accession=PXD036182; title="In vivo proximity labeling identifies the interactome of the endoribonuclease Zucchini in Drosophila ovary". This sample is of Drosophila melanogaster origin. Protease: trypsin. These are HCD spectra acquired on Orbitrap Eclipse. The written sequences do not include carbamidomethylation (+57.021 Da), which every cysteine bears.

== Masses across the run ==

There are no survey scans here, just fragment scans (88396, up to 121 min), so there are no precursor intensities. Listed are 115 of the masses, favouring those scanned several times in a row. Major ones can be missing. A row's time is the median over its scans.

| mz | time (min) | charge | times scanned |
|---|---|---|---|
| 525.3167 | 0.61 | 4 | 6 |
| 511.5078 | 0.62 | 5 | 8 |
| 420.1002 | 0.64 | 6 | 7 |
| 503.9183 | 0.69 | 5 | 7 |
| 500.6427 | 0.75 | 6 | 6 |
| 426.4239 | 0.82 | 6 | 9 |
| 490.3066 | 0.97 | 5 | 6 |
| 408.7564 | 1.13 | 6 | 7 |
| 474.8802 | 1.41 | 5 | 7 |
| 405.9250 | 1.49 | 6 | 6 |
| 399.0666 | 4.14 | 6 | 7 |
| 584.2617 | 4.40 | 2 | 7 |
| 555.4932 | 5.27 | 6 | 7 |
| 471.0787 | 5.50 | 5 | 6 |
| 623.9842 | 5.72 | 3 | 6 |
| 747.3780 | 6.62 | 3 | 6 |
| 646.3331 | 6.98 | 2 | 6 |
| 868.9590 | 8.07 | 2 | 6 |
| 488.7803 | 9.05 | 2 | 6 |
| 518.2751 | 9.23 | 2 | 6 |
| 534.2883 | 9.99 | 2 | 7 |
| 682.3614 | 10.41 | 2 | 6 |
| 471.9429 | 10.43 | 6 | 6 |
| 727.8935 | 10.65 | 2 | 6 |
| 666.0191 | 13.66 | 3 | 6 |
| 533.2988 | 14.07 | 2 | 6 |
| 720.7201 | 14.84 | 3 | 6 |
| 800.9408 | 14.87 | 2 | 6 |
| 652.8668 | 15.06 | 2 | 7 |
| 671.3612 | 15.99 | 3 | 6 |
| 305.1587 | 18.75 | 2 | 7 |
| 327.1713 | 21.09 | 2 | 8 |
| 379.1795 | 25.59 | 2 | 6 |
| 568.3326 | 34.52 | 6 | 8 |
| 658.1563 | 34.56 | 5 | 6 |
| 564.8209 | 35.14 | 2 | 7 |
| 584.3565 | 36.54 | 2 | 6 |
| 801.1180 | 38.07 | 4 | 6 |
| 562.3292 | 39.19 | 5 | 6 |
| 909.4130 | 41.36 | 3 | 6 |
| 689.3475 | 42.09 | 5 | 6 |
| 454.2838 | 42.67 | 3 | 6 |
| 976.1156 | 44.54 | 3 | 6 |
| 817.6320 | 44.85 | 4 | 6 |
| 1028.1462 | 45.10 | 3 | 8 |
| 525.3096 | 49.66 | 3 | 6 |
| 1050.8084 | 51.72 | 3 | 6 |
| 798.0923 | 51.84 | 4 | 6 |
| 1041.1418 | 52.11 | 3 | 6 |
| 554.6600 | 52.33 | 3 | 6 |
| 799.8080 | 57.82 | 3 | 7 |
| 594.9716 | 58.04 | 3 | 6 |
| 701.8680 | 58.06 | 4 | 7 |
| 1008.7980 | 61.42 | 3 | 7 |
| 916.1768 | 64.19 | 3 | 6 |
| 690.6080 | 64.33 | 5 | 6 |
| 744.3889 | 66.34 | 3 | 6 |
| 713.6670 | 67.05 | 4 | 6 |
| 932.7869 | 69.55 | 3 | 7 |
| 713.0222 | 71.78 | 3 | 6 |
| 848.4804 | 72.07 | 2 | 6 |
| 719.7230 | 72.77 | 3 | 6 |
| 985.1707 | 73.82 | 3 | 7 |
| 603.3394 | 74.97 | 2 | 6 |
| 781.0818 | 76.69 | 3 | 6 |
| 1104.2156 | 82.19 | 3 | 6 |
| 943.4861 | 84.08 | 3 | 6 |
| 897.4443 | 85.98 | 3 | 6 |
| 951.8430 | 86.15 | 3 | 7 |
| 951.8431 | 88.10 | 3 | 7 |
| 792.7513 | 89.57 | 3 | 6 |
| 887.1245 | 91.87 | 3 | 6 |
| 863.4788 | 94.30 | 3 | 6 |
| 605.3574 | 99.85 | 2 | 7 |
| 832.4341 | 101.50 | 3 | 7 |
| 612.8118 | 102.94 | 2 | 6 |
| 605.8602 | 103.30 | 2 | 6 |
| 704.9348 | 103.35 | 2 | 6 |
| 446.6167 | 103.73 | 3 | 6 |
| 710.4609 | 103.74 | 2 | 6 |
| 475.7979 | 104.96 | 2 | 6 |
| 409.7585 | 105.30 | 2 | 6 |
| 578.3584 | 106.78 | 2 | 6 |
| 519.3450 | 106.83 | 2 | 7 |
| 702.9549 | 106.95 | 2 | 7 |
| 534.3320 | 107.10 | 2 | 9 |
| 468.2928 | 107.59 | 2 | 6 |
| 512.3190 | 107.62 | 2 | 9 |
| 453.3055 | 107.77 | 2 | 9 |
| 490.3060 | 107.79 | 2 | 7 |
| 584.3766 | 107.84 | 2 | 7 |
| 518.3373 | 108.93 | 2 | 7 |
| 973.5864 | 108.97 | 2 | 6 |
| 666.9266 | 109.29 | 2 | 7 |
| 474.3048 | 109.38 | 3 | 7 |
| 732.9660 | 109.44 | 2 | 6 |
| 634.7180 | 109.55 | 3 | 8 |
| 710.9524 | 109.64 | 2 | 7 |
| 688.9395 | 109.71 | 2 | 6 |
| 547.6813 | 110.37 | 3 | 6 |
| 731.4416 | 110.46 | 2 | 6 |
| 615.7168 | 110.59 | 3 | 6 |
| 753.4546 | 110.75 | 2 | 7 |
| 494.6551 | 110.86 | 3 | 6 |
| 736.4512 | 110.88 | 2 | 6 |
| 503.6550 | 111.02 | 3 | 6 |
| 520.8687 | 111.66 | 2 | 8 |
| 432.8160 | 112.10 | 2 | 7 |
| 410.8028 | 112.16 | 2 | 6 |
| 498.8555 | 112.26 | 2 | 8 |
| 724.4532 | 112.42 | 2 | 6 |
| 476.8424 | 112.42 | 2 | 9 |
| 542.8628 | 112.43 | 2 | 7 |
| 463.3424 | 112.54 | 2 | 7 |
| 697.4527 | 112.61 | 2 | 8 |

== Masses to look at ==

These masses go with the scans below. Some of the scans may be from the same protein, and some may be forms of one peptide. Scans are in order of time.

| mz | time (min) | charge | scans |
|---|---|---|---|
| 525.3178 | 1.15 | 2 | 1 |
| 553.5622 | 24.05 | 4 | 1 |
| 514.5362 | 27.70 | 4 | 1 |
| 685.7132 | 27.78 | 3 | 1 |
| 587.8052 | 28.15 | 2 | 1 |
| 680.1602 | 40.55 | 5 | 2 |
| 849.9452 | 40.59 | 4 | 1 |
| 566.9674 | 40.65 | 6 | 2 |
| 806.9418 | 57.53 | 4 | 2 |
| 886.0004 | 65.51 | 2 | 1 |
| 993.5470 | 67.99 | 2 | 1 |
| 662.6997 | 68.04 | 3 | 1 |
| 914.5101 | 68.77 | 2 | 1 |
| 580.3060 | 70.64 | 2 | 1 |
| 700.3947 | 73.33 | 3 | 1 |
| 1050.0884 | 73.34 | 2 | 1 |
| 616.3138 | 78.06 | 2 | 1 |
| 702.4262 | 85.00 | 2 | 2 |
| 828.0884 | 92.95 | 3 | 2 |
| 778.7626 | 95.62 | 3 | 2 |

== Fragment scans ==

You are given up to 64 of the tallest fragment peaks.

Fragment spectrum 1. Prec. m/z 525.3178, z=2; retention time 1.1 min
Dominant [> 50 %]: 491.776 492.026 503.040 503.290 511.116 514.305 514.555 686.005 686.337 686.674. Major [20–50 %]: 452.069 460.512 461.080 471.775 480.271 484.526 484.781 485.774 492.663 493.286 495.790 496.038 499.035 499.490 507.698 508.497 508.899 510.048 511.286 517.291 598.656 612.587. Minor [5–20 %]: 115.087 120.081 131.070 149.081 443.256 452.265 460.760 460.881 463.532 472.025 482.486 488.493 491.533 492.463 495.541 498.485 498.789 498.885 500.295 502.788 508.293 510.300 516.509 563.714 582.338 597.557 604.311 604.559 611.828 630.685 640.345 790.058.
Fragment annotation: no ion series assigned
Proposed peptide: no confident match

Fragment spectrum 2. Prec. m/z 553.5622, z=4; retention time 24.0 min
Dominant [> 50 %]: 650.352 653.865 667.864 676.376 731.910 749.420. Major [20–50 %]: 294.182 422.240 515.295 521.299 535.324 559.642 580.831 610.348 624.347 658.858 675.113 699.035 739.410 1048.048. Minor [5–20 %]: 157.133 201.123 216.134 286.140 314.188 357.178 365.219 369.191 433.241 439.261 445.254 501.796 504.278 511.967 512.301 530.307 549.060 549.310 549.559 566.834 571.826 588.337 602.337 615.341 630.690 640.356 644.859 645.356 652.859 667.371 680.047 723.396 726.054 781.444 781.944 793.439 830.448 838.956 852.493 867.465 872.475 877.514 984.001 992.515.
Fragment annotation: 294.182 = y2, 365.219 = y3, 422.240 = y4, 535.324 = y5, 650.352 = y6, 749.420 = y7, 877.514 = y8, 439.261 = y8^2+, 314.188 = b5^2+, 445.254 = b7^2+, 501.796 = b8^2+, 530.307 = b9^2+, 580.831 = b10^2+, 624.347 = b11^2+, 667.864 = b12^2+, 731.910 = b13^2+, 781.444 = b14^2+, 521.299 = b14^3+, 838.956 = b15^2+, 559.642 = b15^3+, 652.859 = y13-H2O^2+, 610.348 = b5-NH3, 872.475 = b7-NH3, 571.826 = b10-H2O^2+, 615.341 = b11-H2O^2+, 658.858 = b12-H2O^2+, 723.396 = b13-NH3^2+, 830.448 = b15-NH3^2+, 549.060 = precursor-H2O^4+, 549.310 = precursor-NH3^4+, 216.134 = internal SK, 286.140 = internal DLG, 357.178 = internal DLGA, 549.559 = precursor-NH3^4+ isotope, 781.944 = b14^2+ isotope
Proposed peptide: RVSQRYVIGTSSKVDLGAFK - 99%

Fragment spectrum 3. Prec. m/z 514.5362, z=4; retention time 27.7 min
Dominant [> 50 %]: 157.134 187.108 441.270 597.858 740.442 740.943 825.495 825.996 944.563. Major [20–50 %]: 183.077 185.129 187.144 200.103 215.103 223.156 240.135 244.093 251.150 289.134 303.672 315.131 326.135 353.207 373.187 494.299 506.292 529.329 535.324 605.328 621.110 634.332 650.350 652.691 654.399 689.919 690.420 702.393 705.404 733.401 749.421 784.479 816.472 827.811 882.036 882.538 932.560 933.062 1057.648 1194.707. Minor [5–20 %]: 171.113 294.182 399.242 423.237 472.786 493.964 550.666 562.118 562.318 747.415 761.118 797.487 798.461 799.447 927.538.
Compared with scan 2, this peptide measures about 156.10 Da lighter. The peaks in common include that scan's y2, y5, y6 and y7.
Fragment annotation: 294.182 = y2, 535.324 = y5, 650.350 = y6, 749.421 = y7, 605.328 = y12^2+, 652.691 = y18^3+, 187.108 = b2, 634.332 = b5, 733.401 = b6, 702.393 = y14-H2O^2+, 705.404 = a6
Proposed peptide: VSQRYVIGTSSKVDLGAFK - 99%

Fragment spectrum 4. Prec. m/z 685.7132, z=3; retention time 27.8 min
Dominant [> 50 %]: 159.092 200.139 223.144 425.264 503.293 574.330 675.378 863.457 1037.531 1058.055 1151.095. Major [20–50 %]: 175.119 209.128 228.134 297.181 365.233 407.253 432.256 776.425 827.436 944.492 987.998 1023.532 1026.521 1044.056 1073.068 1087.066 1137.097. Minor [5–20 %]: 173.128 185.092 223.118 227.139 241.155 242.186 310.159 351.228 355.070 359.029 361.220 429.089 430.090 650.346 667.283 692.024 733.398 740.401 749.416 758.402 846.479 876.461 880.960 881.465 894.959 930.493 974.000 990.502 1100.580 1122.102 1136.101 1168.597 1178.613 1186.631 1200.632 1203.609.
The same neutral mass as scan 3, at another charge and at about the same time. Shared peaks include that scan's b6, y6 and y7.
Fragment annotation: 650.346 = y6, 749.416 = y7, 733.398 = b6, 846.479 = b7, 1178.613 = b11, 881.465 = b17^2+
Proposed peptide: VSQRYVIGTSSKVDLGAFK - 90%

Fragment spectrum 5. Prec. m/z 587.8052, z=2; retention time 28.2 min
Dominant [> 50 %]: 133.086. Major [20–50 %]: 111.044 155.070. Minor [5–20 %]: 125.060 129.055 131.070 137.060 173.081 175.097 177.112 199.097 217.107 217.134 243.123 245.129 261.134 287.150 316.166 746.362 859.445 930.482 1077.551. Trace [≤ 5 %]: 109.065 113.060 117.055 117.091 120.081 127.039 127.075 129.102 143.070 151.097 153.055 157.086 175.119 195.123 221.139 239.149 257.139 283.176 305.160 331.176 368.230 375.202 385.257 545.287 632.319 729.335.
Fragment annotation: 175.119 = y1, 385.257 = y3, 545.287 = y4, 632.319 = y5, 746.362 = y6, 859.445 = y7, 930.482 = y8, 1077.551 = y9, 245.129 = b2, 316.166 = b3, 368.230 = y3-NH3, 729.335 = y6-NH3, 217.134 = a2, 120.081 = immonium F
Proposed peptide: PFALNSCPLR - 99%

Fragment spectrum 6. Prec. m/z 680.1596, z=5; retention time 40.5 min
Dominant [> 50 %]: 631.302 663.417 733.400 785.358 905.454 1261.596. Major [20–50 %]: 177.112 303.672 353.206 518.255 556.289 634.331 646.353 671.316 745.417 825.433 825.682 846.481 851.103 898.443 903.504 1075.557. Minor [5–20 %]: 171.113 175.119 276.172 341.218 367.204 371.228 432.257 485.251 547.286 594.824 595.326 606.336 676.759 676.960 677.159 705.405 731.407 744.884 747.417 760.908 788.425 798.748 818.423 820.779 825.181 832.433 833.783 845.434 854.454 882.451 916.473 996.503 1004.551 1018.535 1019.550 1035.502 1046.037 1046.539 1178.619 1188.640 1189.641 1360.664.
Against scan 4, the neutral mass is about 1341.64 Da heavier. Recurring here: scan 4's b6, b7 and b11.
Fragment annotation: 175.119 = y1, 485.251 = y3, 556.289 = y4, 671.316 = y5, 785.358 = y6, 898.443 = y7, 1035.502 = y8, 518.255 = y8^2+, 1261.596 = y10, 631.302 = y10^2+, 1360.664 = y11, 744.884 = y12^2+, 818.423 = y13^2+, 882.451 = y15^2+, 996.503 = y17^2+, 1046.037 = y18^2+, 851.103 = y23^3+, 634.331 = b5, 733.400 = b6, 367.204 = b6^2+, 846.481 = b7, 903.504 = b8, 1004.551 = b9, 1178.619 = b11, 760.908 = b14^2+, 833.783 = b23^3+, 606.336 = a5, 705.405 = a6, 676.759 = precursor-NH3^5+, 276.172 = internal FK, 371.228 = internal VIGT, 676.960 = precursor-NH3^5+ isotope, 677.159 = precursor-NH3^5+ 2nd isotope, 1046.539 = y18^2+ isotope
Proposed peptide: VSQRYVIGTSSKVDLGAFKVPEHLNDAYFR - 99%
Likely also present: AVIGLCVVDASVR, 2+, precursor 679.88. Ions: 171.113 = b2, 341.218 = b4, 432.257 = y4, 547.286 = y5, 646.353 = y6, 745.417 = y7, 905.454 = y8, 1018.535 = y9, 1075.557 = y10, 1188.640 = y11

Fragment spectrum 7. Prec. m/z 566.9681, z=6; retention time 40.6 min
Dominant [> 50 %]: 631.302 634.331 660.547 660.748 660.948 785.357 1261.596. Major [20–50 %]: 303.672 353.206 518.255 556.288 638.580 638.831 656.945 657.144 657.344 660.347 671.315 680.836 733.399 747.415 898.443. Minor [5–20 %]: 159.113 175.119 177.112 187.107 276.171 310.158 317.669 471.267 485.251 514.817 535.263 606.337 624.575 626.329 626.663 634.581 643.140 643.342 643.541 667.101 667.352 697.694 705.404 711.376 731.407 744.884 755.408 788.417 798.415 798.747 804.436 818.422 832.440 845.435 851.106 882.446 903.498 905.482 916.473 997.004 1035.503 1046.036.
Same neutral mass as scan 6, in a different charge state and at about the same time. The peaks in common include that scan's y8^2+, y10, y10^2+, y12^2+, y13^2+, y15^2+, y18^2+ and y23^3+.
Fragment annotation: 175.119 = y1, 485.251 = y3, 556.288 = y4, 671.315 = y5, 785.357 = y6, 898.443 = y7, 1035.503 = y8, 518.255 = y8^2+, 1261.596 = y10, 631.302 = y10^2+, 680.836 = y11^2+, 744.884 = y12^2+, 818.422 = y13^2+, 882.446 = y15^2+, 626.329 = y16^3+, 1046.036 = y18^2+, 697.694 = y18^3+, 798.415 = y21^3+, 851.106 = y23^3+, 187.107 = b2, 471.267 = b4, 634.331 = b5, 317.669 = b5^2+, 733.399 = b6, 903.498 = b8, 159.113 = a2, 606.337 = a5, 705.404 = a6, 276.171 = internal FK, 535.263 = internal SQRY, 626.663 = y16^3+ isotope, 798.747 = y21^3+ isotope
Proposed peptide: VSQRYVIGTSSKVDLGAFKVPEHLNDAYFR - 99%

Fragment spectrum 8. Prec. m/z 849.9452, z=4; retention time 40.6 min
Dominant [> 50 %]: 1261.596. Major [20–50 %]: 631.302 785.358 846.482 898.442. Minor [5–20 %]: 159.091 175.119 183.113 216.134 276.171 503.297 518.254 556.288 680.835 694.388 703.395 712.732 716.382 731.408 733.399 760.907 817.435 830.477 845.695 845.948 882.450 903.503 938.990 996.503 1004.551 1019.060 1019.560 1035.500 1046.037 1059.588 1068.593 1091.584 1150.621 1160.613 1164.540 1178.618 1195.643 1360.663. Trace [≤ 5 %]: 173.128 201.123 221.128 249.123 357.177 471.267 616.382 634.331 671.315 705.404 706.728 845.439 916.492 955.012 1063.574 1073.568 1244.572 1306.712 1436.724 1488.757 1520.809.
Same neutral mass as scan 6, at another charge and at about the same time. Recurring here: scan 6's y8, y8^2+, y10, y10^2+, y11, y15^2+, y17^2+ and y18^2+.
Fragment annotation: 175.119 = y1, 556.288 = y4, 671.315 = y5, 785.358 = y6, 898.442 = y7, 1035.500 = y8, 518.254 = y8^2+, 1164.540 = y9, 1261.596 = y10, 631.302 = y10^2+, 1360.663 = y11, 680.835 = y11^2+, 1488.757 = y12, 882.450 = y15^2+, 938.990 = y16^2+, 996.503 = y17^2+, 1046.037 = y18^2+, 471.267 = b4, 634.331 = b5, 733.399 = b6, 846.482 = b7, 903.503 = b8, 1004.551 = b9, 1091.584 = b10, 1178.618 = b11, 1306.712 = b12, 703.395 = b13^2+, 1520.809 = b14, 760.907 = b14^2+, 955.012 = b18^2+, 1019.060 = b19^2+, 1068.593 = b20^2+, 712.732 = b20^3+, 1244.572 = y10-NH3, 1073.568 = b10-H2O, 1160.613 = b11-H2O, 694.388 = b13-H2O^2+, 1059.588 = b20-H2O^2+, 705.404 = a6, 1150.621 = a11, 845.439 = precursor-H2O^4+, 845.695 = precursor-NH3^4+, 216.134 = internal SK, 276.171 = internal FK, 357.177 = internal DLGA, 845.948 = precursor-NH3^4+ isotope, 1019.560 = b19^2+ isotope
Proposed peptide: VSQRYVIGTSSKVDLGAFKVPEHLNDAYFR - 99%

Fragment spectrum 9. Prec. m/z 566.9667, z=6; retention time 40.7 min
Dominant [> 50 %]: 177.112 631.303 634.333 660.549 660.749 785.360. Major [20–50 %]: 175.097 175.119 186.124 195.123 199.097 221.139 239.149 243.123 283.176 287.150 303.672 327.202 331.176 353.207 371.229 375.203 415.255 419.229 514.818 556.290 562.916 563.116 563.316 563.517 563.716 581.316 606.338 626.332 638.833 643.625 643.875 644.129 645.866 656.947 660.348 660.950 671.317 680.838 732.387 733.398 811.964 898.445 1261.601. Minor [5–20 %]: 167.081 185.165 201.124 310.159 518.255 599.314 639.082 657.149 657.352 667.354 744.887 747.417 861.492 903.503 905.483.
The same neutral mass as scan 8, in a different charge state and at about the same time. Recurring here: that scan's y4, y5, y6, y7, y8^2+, y10, y10^2+ and y11^2+.
Fragment annotation: 175.119 = y1, 556.290 = y4, 671.317 = y5, 785.360 = y6, 898.445 = y7, 518.255 = y8^2+, 1261.601 = y10, 631.303 = y10^2+, 680.838 = y11^2+, 744.887 = y12^2+, 626.332 = y16^3+, 634.333 = b5, 733.398 = b6, 903.503 = b8, 606.338 = a5, 371.229 = internal VIGT
Proposed peptide: VSQRYVIGTSSKVDLGAFKVPEHLNDAYFR - 90%

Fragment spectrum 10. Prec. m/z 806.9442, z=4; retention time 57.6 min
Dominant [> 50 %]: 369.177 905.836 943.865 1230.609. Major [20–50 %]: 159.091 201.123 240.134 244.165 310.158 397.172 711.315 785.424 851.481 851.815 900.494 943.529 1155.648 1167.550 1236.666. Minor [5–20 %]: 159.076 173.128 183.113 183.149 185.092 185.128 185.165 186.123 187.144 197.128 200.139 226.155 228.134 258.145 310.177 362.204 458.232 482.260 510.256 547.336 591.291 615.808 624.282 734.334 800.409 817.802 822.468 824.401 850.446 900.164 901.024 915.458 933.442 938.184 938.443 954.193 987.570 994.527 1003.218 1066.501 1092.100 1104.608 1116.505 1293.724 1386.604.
Fragment annotation: 244.165 = y2, 915.458 = y8, 458.232 = y8^2+, 817.802 = y22^3+, 851.481 = y23^3+, 905.836 = y24^3+, 943.529 = y25^3+, 397.172 = b4, 510.256 = b5, 1155.648 = b21^2+, 994.527 = b27^3+, 226.155 = y2-H2O, 369.177 = a4, 482.260 = a5, 851.815 = y23^3+ isotope, 943.865 = y25^3+ isotope
Proposed peptide: [Gln->pyro-Glu]-QGDIIYTQVTRLASGNRLIVKPLCTAEPK - 60%; or none of these - 40%

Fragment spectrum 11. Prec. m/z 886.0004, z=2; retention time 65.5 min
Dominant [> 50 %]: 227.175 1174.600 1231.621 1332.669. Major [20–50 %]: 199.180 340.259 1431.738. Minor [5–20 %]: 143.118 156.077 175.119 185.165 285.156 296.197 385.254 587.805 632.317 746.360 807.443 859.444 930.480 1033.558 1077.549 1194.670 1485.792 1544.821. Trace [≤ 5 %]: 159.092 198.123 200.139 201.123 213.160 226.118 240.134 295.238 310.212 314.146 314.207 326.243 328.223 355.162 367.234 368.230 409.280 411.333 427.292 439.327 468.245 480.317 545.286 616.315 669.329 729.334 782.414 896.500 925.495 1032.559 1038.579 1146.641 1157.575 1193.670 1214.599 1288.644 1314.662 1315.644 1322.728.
Against scan 5, the neutral mass is about 596.39 Da heavier. Shared peaks include scan 5's y1, y3, y4, y5, y6, y7, y8 and y9.
Fragment annotation: 175.119 = y1, 385.254 = y3, 545.286 = y4, 632.317 = y5, 746.360 = y6, 859.444 = y7, 930.480 = y8, 1077.549 = y9, 1174.600 = y10, 587.805 = y10^2+, 1231.621 = y11, 616.315 = y11^2+, 1332.669 = y12, 1431.738 = y13, 1544.821 = y14, 227.175 = b2, 340.259 = b3, 439.327 = b4, 368.230 = y3-NH3, 729.334 = y6-NH3, 1157.575 = y10-NH3, 1214.599 = y11-NH3, 1314.662 = y12-H2O, 1315.644 = y12-NH3, 199.180 = a2, 411.333 = a4, 185.165 = internal LV-CO, 201.123 = internal VT, 213.160 = internal LV, 296.197 = internal LVT-H2O, 314.207 = internal LVT, 326.243 = internal LLV, 427.292 = internal LLVT
Proposed peptide: LLLVTGPFALNSCPLR - 99%

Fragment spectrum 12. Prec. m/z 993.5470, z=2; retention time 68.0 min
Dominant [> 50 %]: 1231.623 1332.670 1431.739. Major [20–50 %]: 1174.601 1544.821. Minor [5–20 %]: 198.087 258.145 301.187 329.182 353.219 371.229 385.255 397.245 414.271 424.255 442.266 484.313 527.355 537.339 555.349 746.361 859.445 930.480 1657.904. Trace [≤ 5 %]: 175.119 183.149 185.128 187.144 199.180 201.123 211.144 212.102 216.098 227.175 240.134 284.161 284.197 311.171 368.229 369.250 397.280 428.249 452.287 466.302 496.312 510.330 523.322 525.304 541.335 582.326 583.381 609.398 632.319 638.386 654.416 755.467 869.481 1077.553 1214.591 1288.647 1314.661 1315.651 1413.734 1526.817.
Relative to scan 11, this peptide measures about 215.09 Da heavier. Shared peaks include scan 11's y7, y8, y9, y10, y11, y12, y13 and y14. Shifted by that mass: that scan's b2 to 442.266 (b5 here), b3 to 555.349 (b6 here), b4 to 654.416 (b7 here).
Fragment annotation: 175.119 = y1, 385.255 = y3, 632.319 = y5, 746.361 = y6, 859.445 = y7, 930.480 = y8, 1077.553 = y9, 1174.601 = y10, 1231.623 = y11, 1332.670 = y12, 1431.739 = y13, 1544.821 = y14, 1657.904 = y15, 216.098 = b3, 329.182 = b4, 442.266 = b5, 555.349 = b6, 654.416 = b7, 755.467 = b8, 368.229 = y3-NH3, 1214.591 = y11-NH3, 1314.661 = y12-H2O, 1315.651 = y12-NH3, 1413.734 = y13-H2O, 1526.817 = y14-H2O, 198.087 = b3-H2O, 311.171 = b4-H2O, 424.255 = b5-H2O, 537.339 = b6-H2O, 301.187 = a4, 414.271 = a5, 527.355 = a6, 183.149 = internal PL-CO, 185.128 = internal AL, 199.180 = internal LL-CO, 201.123 = internal VT, 211.144 = internal PL, 227.175 = internal LL, 240.134 = internal SGL-H2O, 258.145 = internal SGL, 284.197 = internal GLL, 371.229 = internal SGLL, 397.280 = internal GLLL
Proposed peptide: ASGLLLVTGPFALNSCPLR - 99%

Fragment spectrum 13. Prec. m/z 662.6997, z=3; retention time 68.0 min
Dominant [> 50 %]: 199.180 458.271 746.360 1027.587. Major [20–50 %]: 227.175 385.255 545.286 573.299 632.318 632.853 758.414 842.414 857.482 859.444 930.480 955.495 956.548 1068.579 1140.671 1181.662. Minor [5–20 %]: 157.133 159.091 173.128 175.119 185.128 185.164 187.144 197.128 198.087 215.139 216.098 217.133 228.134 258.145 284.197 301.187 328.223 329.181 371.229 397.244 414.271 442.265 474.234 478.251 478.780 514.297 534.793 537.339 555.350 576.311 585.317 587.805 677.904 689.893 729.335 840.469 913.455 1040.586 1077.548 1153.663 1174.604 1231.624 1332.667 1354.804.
Same neutral mass as scan 12, in a different charge state and at about the same time. Shared peaks include that scan's y5, y6, y7, y8, y9, y10, y11 and y12.
Fragment annotation: 175.119 = y1, 385.255 = y3, 545.286 = y4, 632.318 = y5, 746.360 = y6, 859.444 = y7, 930.480 = y8, 1077.548 = y9, 1174.604 = y10, 587.805 = y10^2+, 1231.624 = y11, 1332.667 = y12, 216.098 = b3, 329.181 = b4, 442.265 = b5, 555.350 = b6, 729.335 = y6-NH3, 842.414 = y7-NH3, 913.455 = y8-NH3, 198.087 = b3-H2O, 537.339 = b6-H2O, 301.187 = a4, 414.271 = a5, 258.145 = internal SGL, 284.197 = internal GLL, 371.229 = internal SGLL
Proposed peptide: ASGLLLVTGPFALNSCPLR - 99%

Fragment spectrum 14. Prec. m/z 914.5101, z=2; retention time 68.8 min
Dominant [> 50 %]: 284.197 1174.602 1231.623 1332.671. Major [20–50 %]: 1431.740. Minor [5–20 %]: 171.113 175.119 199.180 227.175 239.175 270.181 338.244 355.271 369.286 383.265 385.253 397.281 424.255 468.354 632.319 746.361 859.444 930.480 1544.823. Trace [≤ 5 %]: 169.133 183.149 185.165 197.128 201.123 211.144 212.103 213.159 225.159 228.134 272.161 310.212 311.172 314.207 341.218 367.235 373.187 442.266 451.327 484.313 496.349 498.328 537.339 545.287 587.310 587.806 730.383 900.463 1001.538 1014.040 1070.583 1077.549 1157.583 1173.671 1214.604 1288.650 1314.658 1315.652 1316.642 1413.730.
Relative to scan 11, the neutral mass is about 57.02 Da heavier. Shared peaks include scan 11's y8, y9, y10, y10^2+, y11, y12, y13 and y14. Shifted by that mass: that scan's b2 to 284.197 (b3 here), b3 to 397.281 (b4 here), b4 to 496.349 (b5 here).
Fragment annotation: 175.119 = y1, 385.253 = y3, 545.287 = y4, 632.319 = y5, 746.361 = y6, 859.444 = y7, 930.480 = y8, 1077.549 = y9, 1174.602 = y10, 587.806 = y10^2+, 1231.623 = y11, 1332.671 = y12, 1431.740 = y13, 1544.823 = y14, 171.113 = b2, 284.197 = b3, 397.281 = b4, 496.349 = b5, 1157.583 = y10-NH3, 1214.604 = y11-NH3, 1314.658 = y12-H2O, 1315.652 = y12-NH3, 1413.730 = y13-H2O, 369.286 = a4, 468.354 = a5, 183.149 = internal PL-CO, 185.165 = internal LV-CO, 199.180 = internal LL-CO, 201.123 = internal VT, 211.144 = internal PL, 213.159 = internal LV, 227.175 = internal LL, 228.134 = internal LN, 314.207 = internal LVT, 373.187 = internal GPFA
Proposed peptide: GLLLVTGPFALNSCPLR - 99%

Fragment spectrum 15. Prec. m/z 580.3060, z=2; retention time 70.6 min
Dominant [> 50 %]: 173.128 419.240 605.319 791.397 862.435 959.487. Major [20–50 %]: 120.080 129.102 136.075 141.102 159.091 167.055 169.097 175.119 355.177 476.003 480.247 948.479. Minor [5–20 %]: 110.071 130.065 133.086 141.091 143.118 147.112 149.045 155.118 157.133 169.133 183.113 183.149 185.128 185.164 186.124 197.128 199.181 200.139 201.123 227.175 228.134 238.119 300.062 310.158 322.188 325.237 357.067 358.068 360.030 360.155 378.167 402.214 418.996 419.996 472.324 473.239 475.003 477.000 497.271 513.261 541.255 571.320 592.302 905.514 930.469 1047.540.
Fragment annotation: 175.119 = y1, 322.188 = y2, 419.240 = y3, 605.319 = y4, 791.397 = y5, 862.435 = y6, 959.487 = y7, 480.247 = y7^2+, 201.123 = b2, 402.214 = y3-NH3, 183.113 = b2-H2O, 173.128 = a2, 141.102 = internal PA-CO, 169.097 = internal PA, 355.177 = internal PAW, 541.255 = internal PAWW, 120.080 = immonium F, 159.091 = immonium W
Proposed peptide: SLPAWWPFR - 99%

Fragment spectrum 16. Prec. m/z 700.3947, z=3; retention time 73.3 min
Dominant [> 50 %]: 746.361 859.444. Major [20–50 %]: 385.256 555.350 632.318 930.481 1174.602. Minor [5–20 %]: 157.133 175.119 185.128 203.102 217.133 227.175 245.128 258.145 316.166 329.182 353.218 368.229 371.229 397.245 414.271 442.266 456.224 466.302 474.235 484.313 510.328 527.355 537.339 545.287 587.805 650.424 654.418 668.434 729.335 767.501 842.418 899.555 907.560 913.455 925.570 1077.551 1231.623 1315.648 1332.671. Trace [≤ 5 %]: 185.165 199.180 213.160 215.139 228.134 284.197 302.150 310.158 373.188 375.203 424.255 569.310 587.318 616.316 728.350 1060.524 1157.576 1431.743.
Against scan 12, the neutral mass is about 113.08 Da heavier. The peaks in common include scan 12's y6, y7, y8, y9, y10, y11, y12 and y13. Shifted by that mass: scan 12's b3 to 329.182 (b4 here), b4 to 442.266 (b5 here), b5 to 555.350 (b6 here), b6 to 668.434 (b7 here), b7 to 767.501 (b8 here).
Fragment annotation: 175.119 = y1, 385.256 = y3, 545.287 = y4, 632.318 = y5, 746.361 = y6, 859.444 = y7, 930.481 = y8, 1077.551 = y9, 1174.602 = y10, 587.805 = y10^2+, 1231.623 = y11, 616.316 = y11^2+, 1332.671 = y12, 1431.743 = y13, 185.128 = b2, 329.182 = b4, 442.266 = b5, 555.350 = b6, 668.434 = b7, 767.501 = b8, 925.570 = b10, 368.229 = y3-NH3, 728.350 = y6-H2O, 729.335 = y6-NH3, 842.418 = y7-NH3, 913.455 = y8-NH3, 1060.524 = y9-NH3, 1157.576 = y10-NH3, 1315.648 = y12-NH3, 424.255 = b5-H2O, 537.339 = b6-H2O, 650.424 = b7-H2O, 907.560 = b10-H2O, 157.133 = a2, 414.271 = a5, 527.355 = a6, 185.165 = internal LV-CO, 199.180 = internal LL-CO, 213.160 = internal LV, 217.133 = internal PF-CO, 227.175 = internal LL, 228.134 = internal LN, 245.128 = internal PF, 258.145 = internal SGL, 284.197 = internal GLL, 302.150 = internal GPF, 316.166 = internal PFA, 371.229 = internal SGLL, 373.188 = internal GPFA
Proposed peptide: LASGLLLVTGPFALNSCPLR - 99%

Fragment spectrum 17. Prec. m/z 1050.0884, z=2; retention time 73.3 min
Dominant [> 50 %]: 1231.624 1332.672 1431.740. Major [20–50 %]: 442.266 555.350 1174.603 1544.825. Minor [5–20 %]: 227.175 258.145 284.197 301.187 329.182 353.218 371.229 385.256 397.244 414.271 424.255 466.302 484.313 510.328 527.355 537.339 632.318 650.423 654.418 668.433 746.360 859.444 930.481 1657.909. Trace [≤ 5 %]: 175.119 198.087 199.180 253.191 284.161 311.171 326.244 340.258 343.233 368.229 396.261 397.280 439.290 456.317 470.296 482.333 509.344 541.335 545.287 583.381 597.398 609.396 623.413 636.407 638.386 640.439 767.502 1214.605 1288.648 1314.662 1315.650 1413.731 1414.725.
The same neutral mass as scan 16, at another charge and at about the same time. Recurring here: scan 16's y5, y6, y7, y8, y10, y11, y12 and y13.
Fragment annotation: 175.119 = y1, 385.256 = y3, 545.287 = y4, 632.318 = y5, 746.360 = y6, 859.444 = y7, 930.481 = y8, 1174.603 = y10, 1231.624 = y11, 1332.672 = y12, 1431.740 = y13, 1544.825 = y14, 1657.909 = y15, 329.182 = b4, 442.266 = b5, 555.350 = b6, 668.433 = b7, 767.502 = b8, 368.229 = y3-NH3, 1214.605 = y11-NH3, 1314.662 = y12-H2O, 1315.650 = y12-NH3, 1413.731 = y13-H2O, 1414.725 = y13-NH3, 311.171 = b4-H2O, 424.255 = b5-H2O, 537.339 = b6-H2O, 650.423 = b7-H2O, 301.187 = a4, 414.271 = a5, 527.355 = a6, 640.439 = a7, 199.180 = internal LL-CO, 227.175 = internal LL, 258.145 = internal SGL, 284.197 = internal GLL, 326.244 = internal LLV, 340.258 = internal LLL, 371.229 = internal SGLL, 397.280 = internal GLLL
Proposed peptide: LASGLLLVTGPFALNSCPLR - 99%

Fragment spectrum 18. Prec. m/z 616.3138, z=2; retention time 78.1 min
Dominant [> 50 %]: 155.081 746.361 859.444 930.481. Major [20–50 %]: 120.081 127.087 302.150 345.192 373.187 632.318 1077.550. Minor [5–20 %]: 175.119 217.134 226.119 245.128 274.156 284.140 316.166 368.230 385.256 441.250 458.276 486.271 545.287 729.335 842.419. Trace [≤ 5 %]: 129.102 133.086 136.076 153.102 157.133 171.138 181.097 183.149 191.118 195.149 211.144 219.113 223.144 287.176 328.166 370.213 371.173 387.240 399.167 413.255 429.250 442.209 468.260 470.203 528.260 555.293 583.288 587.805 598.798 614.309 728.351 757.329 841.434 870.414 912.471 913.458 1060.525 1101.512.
Compared with scan 5, this peptide measures about 57.02 Da heavier. The peaks in common include scan 5's y1, y3, y4, y5, y6, y7, y8 and y9. Shifted by that mass: that scan's b2 to 302.150 (b3 here), b3 to 373.187 (b4 here).
Fragment annotation: 175.119 = y1, 385.256 = y3, 545.287 = y4, 632.318 = y5, 746.361 = y6, 859.444 = y7, 930.481 = y8, 1077.550 = y9, 587.805 = y10^2+, 155.081 = b2, 302.150 = b3, 373.187 = b4, 486.271 = b5, 368.230 = y3-NH3, 528.260 = y4-NH3, 614.309 = y5-H2O, 728.351 = y6-H2O, 729.335 = y6-NH3, 841.434 = y7-H2O, 842.419 = y7-NH3, 912.471 = y8-H2O, 913.458 = y8-NH3, 1060.525 = y9-NH3, 284.140 = b3-H2O, 468.260 = b5-H2O, 583.288 = b6-NH3, 127.087 = a2, 274.156 = a3, 345.192 = a4, 458.276 = a5, 183.149 = internal PL-CO, 191.118 = internal FA-CO, 211.144 = internal PL, 217.134 = internal PF-CO, 219.113 = internal FA, 245.128 = internal PF, 316.166 = internal PFA, 371.173 = internal CPL, 429.250 = internal PFAL, 120.081 = immonium F
Proposed peptide: GPFALNSCPLR - 99%

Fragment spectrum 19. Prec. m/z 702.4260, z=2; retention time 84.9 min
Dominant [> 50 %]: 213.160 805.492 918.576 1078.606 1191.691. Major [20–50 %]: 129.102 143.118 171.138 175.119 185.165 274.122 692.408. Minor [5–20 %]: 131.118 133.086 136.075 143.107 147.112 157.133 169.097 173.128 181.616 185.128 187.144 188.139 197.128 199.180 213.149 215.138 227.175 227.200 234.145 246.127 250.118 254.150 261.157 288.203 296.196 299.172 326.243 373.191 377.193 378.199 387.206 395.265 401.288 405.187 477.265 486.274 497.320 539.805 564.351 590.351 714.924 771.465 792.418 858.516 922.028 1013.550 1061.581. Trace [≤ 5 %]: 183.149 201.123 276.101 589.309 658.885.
Fragment annotation: 175.119 = y1, 288.203 = y2, 401.288 = y3, 564.351 = y4, 692.408 = y5, 805.492 = y6, 918.576 = y7, 1078.606 = y8, 539.805 = y8^2+, 1191.691 = y9, 213.160 = b2, 326.243 = b3, 486.274 = b4, 1061.581 = y8-NH3, 185.165 = a2, 199.180 = internal LI-CO, 227.175 = internal LI, 246.127 = internal IC-CO, 274.122 = internal IC, 387.206 = internal LIC, 136.075 = immonium Y
Proposed peptide: VLICLLQYIIR - 99%

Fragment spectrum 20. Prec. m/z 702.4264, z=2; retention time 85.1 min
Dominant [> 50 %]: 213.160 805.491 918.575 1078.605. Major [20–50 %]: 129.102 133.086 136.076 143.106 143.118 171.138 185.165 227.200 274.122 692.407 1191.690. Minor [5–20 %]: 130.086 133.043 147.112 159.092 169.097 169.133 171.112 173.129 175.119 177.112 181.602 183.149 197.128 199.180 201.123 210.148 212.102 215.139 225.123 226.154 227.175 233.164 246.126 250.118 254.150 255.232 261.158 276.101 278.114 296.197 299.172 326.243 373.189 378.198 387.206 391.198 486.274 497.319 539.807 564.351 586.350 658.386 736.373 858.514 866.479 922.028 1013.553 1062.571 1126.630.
Same precursor as scan 19 and at about the same time. Shared peaks include scan 19's y1, y4, y5, y6, y7, y8, y8^2+ and y9.
Fragment annotation: 175.119 = y1, 564.351 = y4, 692.407 = y5, 805.491 = y6, 918.575 = y7, 1078.605 = y8, 539.807 = y8^2+, 1191.690 = y9, 213.160 = b2, 326.243 = b3, 486.274 = b4, 185.165 = a2, 199.180 = internal LI-CO, 227.175 = internal LI, 246.126 = internal IC-CO, 274.122 = internal IC, 387.206 = internal LIC, 133.043 = immonium C(cam), 136.076 = immonium Y
Proposed peptide: VLICLLQYIIR - 99%

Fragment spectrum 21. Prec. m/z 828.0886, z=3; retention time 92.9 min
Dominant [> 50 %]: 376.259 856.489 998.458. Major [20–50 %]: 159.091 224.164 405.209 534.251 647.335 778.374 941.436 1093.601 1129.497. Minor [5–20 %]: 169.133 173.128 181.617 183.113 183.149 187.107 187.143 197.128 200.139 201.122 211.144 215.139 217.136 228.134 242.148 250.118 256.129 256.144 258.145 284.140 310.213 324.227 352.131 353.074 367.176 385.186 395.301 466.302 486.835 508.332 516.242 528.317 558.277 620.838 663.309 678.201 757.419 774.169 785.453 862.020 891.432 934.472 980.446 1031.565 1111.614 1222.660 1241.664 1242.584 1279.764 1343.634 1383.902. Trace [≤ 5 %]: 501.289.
Fragment annotation: 405.209 = y5, 534.251 = y6, 647.335 = y7, 778.374 = y8, 941.436 = y9, 998.458 = y10, 1129.497 = y11, 1242.584 = y12, 1343.634 = y13, 197.128 = b2, 310.213 = b3, 785.453 = b8, 856.489 = b9, 516.242 = y6-H2O, 980.446 = y10-H2O, 663.309 = y13-H2O^2+, 1222.660 = b12-H2O, 169.133 = a2, 183.149 = internal PL-CO, 187.143 = internal TL-CO, 211.144 = internal PL, 215.139 = internal TL, 256.144 = internal PW-CO, 284.140 = internal PW, 324.227 = internal PLI, 352.131 = internal MGY, 367.176 = internal PWT-H2O, 385.186 = internal PWT, 528.317 = internal PLIGF, 159.091 = immonium W
Proposed peptide: VPLIGFTGAPWTLMGYMIEGGGSK - 99%

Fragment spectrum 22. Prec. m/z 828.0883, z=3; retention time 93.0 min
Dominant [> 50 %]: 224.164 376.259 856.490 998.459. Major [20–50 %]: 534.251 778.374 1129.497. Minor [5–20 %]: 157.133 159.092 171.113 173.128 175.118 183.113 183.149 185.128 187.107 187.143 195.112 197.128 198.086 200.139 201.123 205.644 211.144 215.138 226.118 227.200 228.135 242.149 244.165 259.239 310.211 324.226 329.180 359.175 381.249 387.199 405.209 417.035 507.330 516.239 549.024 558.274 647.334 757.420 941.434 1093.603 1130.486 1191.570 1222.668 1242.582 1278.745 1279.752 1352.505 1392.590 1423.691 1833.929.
The same precursor as scan 21 and at about the same time. The peaks in common include scan 21's y5, y6, y7, y8, y9, y10, y11 and y12.
Fragment annotation: 405.209 = y5, 534.251 = y6, 647.334 = y7, 778.374 = y8, 941.434 = y9, 998.459 = y10, 1129.497 = y11, 1242.582 = y12, 197.128 = b2, 310.211 = b3, 856.490 = b9, 387.199 = y5-H2O, 516.239 = y6-H2O, 1222.668 = b12-H2O, 226.118 = internal GAP, 324.226 = internal PLI, 381.249 = internal PLIG, 159.092 = immonium W
Proposed peptide: VPLIGFTGAPWTLMGYMIEGGGSK - 90%

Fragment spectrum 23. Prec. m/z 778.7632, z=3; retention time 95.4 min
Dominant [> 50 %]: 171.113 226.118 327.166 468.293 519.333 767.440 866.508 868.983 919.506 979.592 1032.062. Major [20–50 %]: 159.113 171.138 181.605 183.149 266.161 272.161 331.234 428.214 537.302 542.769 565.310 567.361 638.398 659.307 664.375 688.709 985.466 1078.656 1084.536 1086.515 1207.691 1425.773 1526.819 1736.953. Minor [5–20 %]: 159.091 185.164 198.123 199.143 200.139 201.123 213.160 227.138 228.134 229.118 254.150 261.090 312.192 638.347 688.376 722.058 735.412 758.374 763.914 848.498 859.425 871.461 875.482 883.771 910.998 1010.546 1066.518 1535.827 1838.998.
Fragment annotation: 331.234 = y3, 468.293 = y4, 567.361 = y5, 638.398 = y6, 767.440 = y7, 866.508 = y8, 979.592 = y9, 1078.656 = y10, 1425.773 = y13, 1526.819 = y14, 763.914 = y14^2+, 1736.953 = y16, 868.983 = y16^2+, 919.506 = y17^2+, 1032.062 = y19^2+, 688.376 = y19^3+, 722.058 = y20^3+, 171.113 = b2, 272.161 = b3, 848.498 = y8-H2O, 910.998 = y17-NH3^2+, 254.150 = b3-H2O, 185.164 = internal VL-CO, 198.123 = internal PQ-CO, 200.139 = internal KA, 201.123 = internal EV-CO, 213.160 = internal VL, 226.118 = internal PQ, 229.118 = internal EV, 261.090 = internal ME, 266.161 = internal HK, 312.192 = internal ITP, 327.166 = internal TPQ, 428.214 = internal TPQT, 537.302 = internal PQTPI, 638.347 = internal PQTPIT, 659.307 = internal PITSME, 688.709 = y19^3+ isotope
Proposed peptide: GITPQTPITSMEVLVEAVHKAL - 99%

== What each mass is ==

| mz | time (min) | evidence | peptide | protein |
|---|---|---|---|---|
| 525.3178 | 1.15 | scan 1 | unknown | - |
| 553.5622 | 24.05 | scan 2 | RVSQRYVIGTSSKVDLGAFK | RpL6 |
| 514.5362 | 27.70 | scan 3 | VSQRYVIGTSSKVDLGAFK | RpL6 |
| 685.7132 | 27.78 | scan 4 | VSQRYVIGTSSKVDLGAFK | RpL6 |
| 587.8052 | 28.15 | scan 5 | PFALNSCPLR | RpL6 |
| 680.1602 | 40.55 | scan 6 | VSQRYVIGTSSKVDLGAFKVPEHLNDAYFR | RpL6 |
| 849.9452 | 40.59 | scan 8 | VSQRYVIGTSSKVDLGAFKVPEHLNDAYFR | RpL6 |
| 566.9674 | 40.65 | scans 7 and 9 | VSQRYVIGTSSKVDLGAFKVPEHLNDAYFR | RpL6 |
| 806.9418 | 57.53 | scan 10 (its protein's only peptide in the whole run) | [Gln->pyro-Glu]-QGDIIYTQVTRLASGNRLIVKPLCTAEPK (uncertain) | CG6621, if the peptide is right (rests on one peptide) |
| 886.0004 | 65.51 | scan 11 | LLLVTGPFALNSCPLR | RpL6 |
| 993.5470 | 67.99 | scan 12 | ASGLLLVTGPFALNSCPLR | RpL6 |
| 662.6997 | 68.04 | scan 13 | ASGLLLVTGPFALNSCPLR | RpL6 |
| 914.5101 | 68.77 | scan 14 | GLLLVTGPFALNSCPLR | RpL6 |
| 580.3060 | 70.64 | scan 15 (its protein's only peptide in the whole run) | SLPAWWPFR | Acbp7 (rests on one peptide) |
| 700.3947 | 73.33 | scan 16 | LASGLLLVTGPFALNSCPLR | RpL6 |
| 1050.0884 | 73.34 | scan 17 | LASGLLLVTGPFALNSCPLR | RpL6 |
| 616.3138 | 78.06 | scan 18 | GPFALNSCPLR | RpL6 |
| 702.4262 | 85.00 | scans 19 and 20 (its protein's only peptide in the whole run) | VLICLLQYIIR | IP12126p (C3KGQ3) (rests on one peptide) |
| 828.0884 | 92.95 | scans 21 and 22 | VPLIGFTGAPWTLMGYMIEGGGSK | Urod |
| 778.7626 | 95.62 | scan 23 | GITPQTPITSMEVLVEAVHKAL | Urod |

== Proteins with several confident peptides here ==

- Scans 2, 3, 4, 5, 6, 7, 8, 9, 11, 12, 13, 14, 16, 17 and 18: 9 peptides of Large ribosomal subunit protein eL6 (RpL6, Q9V9W3). These scans cover residues 138-188 of its 262 residues.
- Scans 21, 22 and 23: 2 peptides of Uroporphyrinogen decarboxylase (Urod, Q9V595). These scans cover residues 144-167 and 335-356 of its 356 residues.